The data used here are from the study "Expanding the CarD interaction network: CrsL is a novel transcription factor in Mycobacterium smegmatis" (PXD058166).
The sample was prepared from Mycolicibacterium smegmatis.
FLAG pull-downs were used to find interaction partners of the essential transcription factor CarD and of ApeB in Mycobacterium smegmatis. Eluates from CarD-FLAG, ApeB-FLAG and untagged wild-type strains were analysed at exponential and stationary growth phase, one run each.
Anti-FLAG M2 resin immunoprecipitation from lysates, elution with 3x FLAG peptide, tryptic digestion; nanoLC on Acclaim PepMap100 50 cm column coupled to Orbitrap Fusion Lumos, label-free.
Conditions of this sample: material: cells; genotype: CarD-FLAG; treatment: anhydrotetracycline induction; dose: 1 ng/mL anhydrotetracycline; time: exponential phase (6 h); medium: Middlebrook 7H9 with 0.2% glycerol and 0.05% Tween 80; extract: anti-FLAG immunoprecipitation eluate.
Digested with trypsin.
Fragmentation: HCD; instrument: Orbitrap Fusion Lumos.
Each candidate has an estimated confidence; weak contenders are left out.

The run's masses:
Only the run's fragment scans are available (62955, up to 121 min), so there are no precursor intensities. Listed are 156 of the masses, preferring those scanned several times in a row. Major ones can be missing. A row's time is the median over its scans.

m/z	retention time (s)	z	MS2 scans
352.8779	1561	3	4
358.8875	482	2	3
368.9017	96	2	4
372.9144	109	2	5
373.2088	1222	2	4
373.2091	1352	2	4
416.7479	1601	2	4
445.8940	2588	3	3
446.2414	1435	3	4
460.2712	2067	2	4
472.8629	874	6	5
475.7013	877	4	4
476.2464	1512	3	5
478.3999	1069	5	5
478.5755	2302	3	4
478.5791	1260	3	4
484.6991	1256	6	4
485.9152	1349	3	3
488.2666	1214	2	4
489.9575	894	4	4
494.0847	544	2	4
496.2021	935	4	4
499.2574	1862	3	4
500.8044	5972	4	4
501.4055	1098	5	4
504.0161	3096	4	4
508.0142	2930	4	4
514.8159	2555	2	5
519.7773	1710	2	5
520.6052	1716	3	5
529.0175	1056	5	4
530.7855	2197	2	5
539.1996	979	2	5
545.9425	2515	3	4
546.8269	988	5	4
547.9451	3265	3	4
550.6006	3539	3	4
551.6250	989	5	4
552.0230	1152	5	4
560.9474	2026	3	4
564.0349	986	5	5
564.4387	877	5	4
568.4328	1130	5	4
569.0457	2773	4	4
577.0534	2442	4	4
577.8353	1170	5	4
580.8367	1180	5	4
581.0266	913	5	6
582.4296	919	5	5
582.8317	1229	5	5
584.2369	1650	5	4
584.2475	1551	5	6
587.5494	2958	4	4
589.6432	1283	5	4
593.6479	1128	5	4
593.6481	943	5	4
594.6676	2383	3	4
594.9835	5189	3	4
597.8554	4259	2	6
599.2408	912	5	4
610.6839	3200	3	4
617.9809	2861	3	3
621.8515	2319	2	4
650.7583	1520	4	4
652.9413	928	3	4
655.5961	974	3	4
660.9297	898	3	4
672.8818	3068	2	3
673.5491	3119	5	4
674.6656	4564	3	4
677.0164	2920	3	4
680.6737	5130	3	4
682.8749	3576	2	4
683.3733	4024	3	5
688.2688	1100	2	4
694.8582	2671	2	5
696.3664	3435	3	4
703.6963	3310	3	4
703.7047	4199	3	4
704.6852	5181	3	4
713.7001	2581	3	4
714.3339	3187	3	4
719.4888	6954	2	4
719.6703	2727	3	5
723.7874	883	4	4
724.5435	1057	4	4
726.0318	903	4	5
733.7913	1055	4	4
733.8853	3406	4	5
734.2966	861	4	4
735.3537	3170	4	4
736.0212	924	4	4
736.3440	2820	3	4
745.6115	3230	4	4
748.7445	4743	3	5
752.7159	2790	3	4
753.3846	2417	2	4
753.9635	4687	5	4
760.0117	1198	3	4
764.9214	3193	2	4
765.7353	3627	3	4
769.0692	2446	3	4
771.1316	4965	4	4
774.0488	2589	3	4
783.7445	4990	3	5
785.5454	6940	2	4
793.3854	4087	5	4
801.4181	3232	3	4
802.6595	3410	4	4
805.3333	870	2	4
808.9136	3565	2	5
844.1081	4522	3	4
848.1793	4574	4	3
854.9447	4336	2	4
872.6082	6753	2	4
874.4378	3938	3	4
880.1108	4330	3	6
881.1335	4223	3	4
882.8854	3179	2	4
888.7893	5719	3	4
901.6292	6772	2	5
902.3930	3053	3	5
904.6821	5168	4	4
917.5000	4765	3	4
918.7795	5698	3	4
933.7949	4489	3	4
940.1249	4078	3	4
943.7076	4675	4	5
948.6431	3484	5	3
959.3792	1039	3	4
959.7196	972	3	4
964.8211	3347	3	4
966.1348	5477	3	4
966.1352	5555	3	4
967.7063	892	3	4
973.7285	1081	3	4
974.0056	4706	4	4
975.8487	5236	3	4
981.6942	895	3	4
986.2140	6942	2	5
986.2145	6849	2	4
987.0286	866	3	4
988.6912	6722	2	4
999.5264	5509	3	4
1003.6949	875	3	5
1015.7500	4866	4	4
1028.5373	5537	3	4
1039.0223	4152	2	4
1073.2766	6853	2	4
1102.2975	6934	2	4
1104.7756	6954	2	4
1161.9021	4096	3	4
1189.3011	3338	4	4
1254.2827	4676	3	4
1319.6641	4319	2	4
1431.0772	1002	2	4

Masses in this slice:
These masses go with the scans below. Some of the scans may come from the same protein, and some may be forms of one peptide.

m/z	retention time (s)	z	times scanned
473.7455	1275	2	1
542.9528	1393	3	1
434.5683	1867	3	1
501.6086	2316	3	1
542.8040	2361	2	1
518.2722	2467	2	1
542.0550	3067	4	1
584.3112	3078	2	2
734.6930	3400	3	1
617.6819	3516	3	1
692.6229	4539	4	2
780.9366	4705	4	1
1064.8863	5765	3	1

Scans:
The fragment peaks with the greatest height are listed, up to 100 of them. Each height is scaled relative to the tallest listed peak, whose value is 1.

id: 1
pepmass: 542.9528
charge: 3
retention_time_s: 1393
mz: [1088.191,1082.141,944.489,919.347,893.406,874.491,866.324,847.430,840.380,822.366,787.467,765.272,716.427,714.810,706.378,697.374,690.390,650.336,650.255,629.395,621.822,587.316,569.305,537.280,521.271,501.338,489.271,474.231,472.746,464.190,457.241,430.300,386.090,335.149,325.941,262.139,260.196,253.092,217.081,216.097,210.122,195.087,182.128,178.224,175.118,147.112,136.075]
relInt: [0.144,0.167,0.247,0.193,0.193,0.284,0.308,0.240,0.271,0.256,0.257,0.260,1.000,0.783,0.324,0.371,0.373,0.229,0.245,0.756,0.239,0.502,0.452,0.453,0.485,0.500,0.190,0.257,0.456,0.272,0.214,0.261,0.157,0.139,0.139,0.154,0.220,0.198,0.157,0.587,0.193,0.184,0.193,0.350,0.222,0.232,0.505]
Peptide call: TNIGHTESASGAAGLIK (very strong)
Source protein: Polyketide synthase (pks, Q3L885)
Ions assigned:
147.11  y1
195.09  internal GH
216.10  b2
217.08  internal ES
260.20  y2
430.30  y4
501.34  y5
537.28  parent-NH3+++
629.40  y7
697.37  y15-H2O++
706.38  y15++
716.43  y8
787.47  y9
822.37  b8-H2O
840.38  b8
874.49  y10
893.41  b9-H2O

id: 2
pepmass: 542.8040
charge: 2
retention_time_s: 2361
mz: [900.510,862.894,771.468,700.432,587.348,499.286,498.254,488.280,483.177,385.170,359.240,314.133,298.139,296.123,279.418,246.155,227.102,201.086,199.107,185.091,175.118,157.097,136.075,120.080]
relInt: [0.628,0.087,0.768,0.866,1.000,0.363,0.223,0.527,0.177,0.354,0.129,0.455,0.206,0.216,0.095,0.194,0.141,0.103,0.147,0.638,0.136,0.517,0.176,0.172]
Peptide call: SPEALVELAR (very strong)
Source protein: Polyketide synthase (pks, Q3L885)
Ions assigned:
157.10  a2
175.12  y1
185.09  b2
199.11  internal PE-CO
201.09  internal EA
227.10  internal PE
246.16  y2
296.12  b3-H2O
298.14  internal PEA
314.13  b3
359.24  y3
385.17  b4
488.28  y4
498.25  b5
499.29  y9++
587.35  y5
700.43  y6
771.47  y7
900.51  y8

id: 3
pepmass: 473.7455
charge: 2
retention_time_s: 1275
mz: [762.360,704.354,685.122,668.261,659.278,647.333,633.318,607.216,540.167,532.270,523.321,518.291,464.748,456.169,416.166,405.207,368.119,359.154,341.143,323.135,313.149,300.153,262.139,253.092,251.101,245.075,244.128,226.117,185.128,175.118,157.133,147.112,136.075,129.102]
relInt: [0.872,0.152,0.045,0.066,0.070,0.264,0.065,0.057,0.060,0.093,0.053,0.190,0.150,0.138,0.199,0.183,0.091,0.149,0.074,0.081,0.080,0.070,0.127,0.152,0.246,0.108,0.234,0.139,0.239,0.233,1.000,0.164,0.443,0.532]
Peptide call: AIDEITER (very strong)
Source protein: Polyketide synthase (pks, Q3L885)
Ions assigned:
157.13  a2
175.12  y1
185.13  b2
245.08  internal DE
300.15  b3
405.21  y3
518.29  y4
647.33  y5
762.36  y6

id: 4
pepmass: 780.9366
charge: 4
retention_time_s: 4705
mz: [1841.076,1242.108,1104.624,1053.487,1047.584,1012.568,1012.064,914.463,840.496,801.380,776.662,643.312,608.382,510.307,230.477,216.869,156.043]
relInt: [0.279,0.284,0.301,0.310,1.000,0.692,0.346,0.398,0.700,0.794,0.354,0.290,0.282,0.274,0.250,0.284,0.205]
Peptide call: IRAELPPLAGIAHLAGVLDDALLSAQNPER (weak)
Source protein: Polyketide synthase (pks, Q3L885), if the peptide is right
Ions assigned:
643.31  y5
801.38  y7
840.50  b17++
914.46  y8
1012.06  b20++
1012.57  b20++ iso1
1047.58  b21++

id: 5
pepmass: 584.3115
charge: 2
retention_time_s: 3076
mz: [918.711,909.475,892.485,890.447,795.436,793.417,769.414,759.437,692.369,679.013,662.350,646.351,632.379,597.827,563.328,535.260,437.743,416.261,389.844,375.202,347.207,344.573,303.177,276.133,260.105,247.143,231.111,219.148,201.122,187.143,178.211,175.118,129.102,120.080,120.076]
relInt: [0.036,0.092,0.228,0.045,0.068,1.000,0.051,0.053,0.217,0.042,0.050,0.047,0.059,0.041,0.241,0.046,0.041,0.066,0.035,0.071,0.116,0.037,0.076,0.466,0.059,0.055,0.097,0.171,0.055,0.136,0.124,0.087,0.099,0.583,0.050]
Peptide call: AGFVTEFLQR (very strong)
Source protein: Polyketide synthase (pks, Q3L885)
Ions assigned:
120.08  imm F
175.12  y1
201.12  internal VT
219.15  internal FV-CO
247.14  internal FV
276.13  b3
303.18  y2
347.21  a4
375.20  b4
416.26  y3
437.74  y7-H2O++
563.33  y4
692.37  y5
793.42  y6
892.49  y7

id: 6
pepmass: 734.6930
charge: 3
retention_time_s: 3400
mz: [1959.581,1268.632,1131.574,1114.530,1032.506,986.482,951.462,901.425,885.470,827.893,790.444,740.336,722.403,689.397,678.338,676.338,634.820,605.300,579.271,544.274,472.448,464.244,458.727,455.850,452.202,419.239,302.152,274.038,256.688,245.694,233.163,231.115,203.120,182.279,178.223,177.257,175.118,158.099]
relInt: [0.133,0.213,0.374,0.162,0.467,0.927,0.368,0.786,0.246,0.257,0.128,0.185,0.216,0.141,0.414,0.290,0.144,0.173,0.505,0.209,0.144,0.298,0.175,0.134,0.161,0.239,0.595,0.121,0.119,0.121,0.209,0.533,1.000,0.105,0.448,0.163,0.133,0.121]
Peptide call: MVAVFADAEHVEQVAGEFPR (very strong)
Source protein: Polyketide synthase (pks, Q3L885)
Ions assigned:
175.12  y1
203.12  a2
231.12  b2
302.15  b3
419.24  y3
605.30  y5
634.82  y11++
676.34  y6
827.89  b16++
901.43  y16++
986.48  y18++
1032.51  y9
1131.57  y10
1268.63  y11

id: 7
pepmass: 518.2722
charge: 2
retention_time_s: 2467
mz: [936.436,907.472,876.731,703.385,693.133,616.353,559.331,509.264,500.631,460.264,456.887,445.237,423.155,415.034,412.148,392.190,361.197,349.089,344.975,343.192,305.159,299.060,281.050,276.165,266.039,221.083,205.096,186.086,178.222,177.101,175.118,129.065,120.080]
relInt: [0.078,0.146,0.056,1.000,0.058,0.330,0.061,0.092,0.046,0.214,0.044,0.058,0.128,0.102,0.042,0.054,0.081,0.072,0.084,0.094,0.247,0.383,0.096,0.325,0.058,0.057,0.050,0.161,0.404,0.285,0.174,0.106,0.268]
Peptide call: GAGFSGVVWR (very strong)
Source protein: Polyketide synthase (pks, Q3L885)
Ions assigned:
120.08  imm F
129.07  b2
175.12  y1
177.10  internal GF-CO
186.09  b3
205.10  internal GF
343.19  y6-H2O++
361.20  y2
445.24  y8-H2O++
460.26  y3
509.26  parent-H2O++
559.33  y4
616.35  y5
703.39  y6
907.47  y8

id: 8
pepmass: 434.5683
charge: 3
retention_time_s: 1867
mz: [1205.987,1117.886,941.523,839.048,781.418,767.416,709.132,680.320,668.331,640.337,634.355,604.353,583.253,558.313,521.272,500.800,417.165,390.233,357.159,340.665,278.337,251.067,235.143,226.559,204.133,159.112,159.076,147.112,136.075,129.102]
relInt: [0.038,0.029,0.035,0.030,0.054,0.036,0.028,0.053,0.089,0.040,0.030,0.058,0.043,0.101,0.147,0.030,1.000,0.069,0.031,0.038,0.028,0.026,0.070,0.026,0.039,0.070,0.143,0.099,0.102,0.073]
Peptide call: DADRPLLMGSVK (very strong)
Source protein: Polyketide synthase (pks, Q3L885)
Ions assigned:
129.10  y1-H2O
147.11  y1
159.08  a2
390.23  y4
500.80  y9++
521.27  y5
558.31  y10++
634.36  y6
640.34  a6
668.33  b6
781.42  b7

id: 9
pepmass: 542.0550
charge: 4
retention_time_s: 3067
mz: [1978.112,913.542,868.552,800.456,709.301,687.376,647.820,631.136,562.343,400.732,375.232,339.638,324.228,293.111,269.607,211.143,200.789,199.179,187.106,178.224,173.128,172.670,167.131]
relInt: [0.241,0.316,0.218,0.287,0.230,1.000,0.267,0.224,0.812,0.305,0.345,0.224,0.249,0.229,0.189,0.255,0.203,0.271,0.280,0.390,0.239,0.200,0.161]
Peptide call: LKDVFFYEPIILPEKASR (weak)
Source protein: Polyketide synthase (pks, Q3L885), if the peptide is right
Ions assigned:
211.14  internal PI
293.11  internal YE
324.23  internal PII
375.23  y10+++
400.73  y7++
562.34  y10++
687.38  y6
800.46  y7
913.54  y8

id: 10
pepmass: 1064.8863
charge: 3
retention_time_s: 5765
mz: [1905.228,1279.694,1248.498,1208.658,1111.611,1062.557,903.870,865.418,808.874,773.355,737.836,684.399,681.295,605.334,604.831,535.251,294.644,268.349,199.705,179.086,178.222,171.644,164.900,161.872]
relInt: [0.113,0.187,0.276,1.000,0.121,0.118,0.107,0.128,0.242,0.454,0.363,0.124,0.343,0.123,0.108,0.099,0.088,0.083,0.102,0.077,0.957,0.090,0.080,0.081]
Peptide call: LVDC(cam)DGSSEAVDLLAALLAAPGIQEPEIAVR (weak)
Source protein: Polyketide synthase (pks, Q3L885), if the peptide is right
Ions assigned:
604.83  y11++
605.33  y11++ iso1
684.40  y6
1111.61  y10
1208.66  y11
1248.50  b12
1279.69  y12

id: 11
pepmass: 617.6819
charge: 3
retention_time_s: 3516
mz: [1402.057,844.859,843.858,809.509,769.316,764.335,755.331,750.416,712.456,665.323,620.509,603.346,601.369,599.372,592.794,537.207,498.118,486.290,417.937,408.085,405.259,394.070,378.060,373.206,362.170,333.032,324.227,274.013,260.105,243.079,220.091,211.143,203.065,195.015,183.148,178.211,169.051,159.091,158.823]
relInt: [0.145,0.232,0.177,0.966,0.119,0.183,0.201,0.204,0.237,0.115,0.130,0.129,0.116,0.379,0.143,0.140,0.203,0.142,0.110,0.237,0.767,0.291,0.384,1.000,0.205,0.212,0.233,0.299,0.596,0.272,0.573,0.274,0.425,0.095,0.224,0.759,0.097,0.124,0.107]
Peptide call: LKDVFFYEPIILPEK (very strong)
Source protein: Polyketide synthase (pks, Q3L885)
Ions assigned:
324.23  internal PII
362.17  internal DVF
373.21  y3
405.26  y7++
486.29  y4
599.37  y5
603.35  b5
712.46  y6
750.42  b6
809.51  y7

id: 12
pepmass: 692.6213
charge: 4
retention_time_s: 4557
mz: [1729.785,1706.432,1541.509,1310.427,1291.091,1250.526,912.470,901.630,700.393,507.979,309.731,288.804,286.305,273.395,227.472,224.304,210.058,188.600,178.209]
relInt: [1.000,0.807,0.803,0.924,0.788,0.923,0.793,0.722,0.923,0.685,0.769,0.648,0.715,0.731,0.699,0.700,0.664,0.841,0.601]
Peptide call: no confident match

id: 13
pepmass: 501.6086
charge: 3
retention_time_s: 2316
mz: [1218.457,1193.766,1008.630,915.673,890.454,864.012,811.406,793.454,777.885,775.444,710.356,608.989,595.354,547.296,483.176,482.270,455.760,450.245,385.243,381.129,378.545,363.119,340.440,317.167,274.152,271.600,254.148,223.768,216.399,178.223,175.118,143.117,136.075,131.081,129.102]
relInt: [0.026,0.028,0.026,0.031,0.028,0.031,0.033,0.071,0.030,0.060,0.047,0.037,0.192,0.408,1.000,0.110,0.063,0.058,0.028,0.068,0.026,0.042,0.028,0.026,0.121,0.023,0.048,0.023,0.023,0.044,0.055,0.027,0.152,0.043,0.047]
Peptide call: RPVELPTYPFQR (very strong)
Source protein: Polyketide synthase (pks, Q3L885)
Ions assigned:
136.08  imm Y
175.12  y1
274.15  y4++
450.25  y3
482.27  b4
547.30  y4
595.35  b5
710.36  y5
775.44  b7-H2O
793.45  b7
811.41  y6
890.45  y7-H2O

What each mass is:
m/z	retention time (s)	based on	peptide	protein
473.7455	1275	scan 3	AIDEITER	pks
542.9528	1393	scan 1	TNIGHTESASGAAGLIK	pks
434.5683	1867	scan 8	DADRPLLMGSVK	pks
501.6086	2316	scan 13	RPVELPTYPFQR	pks
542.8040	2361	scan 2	SPEALVELAR	pks
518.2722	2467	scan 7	GAGFSGVVWR	pks
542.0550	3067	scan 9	LKDVFFYEPIILPEKASR (uncertain)	pks, if the peptide is right
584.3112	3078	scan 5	AGFVTEFLQR	pks
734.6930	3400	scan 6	MVAVFADAEHVEQVAGEFPR	pks
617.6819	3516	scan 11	LKDVFFYEPIILPEK	pks
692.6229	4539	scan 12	no label	-
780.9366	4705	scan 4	IRAELPPLAGIAHLAGVLDDALLSAQNPER (uncertain)	pks, if the peptide is right
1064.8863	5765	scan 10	LVDC(cam)DGSSEAVDLLAALLAAPGIQEPEIAVR (uncertain)	pks, if the peptide is right

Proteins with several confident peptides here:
- Scans 1, 2, 3, 5, 6, 7, 8, 11 and 13: 9 peptides of Polyketide synthase (pks, Q3L885). These scans cover residues 1890-1918, 2020-2029, 2230-2249, 2430-2441, 2518-2532, 2820-2829, 3337-3344 and 3567-3576 of its 3652 residues. Scans 4, 9 and 10 may belong here too.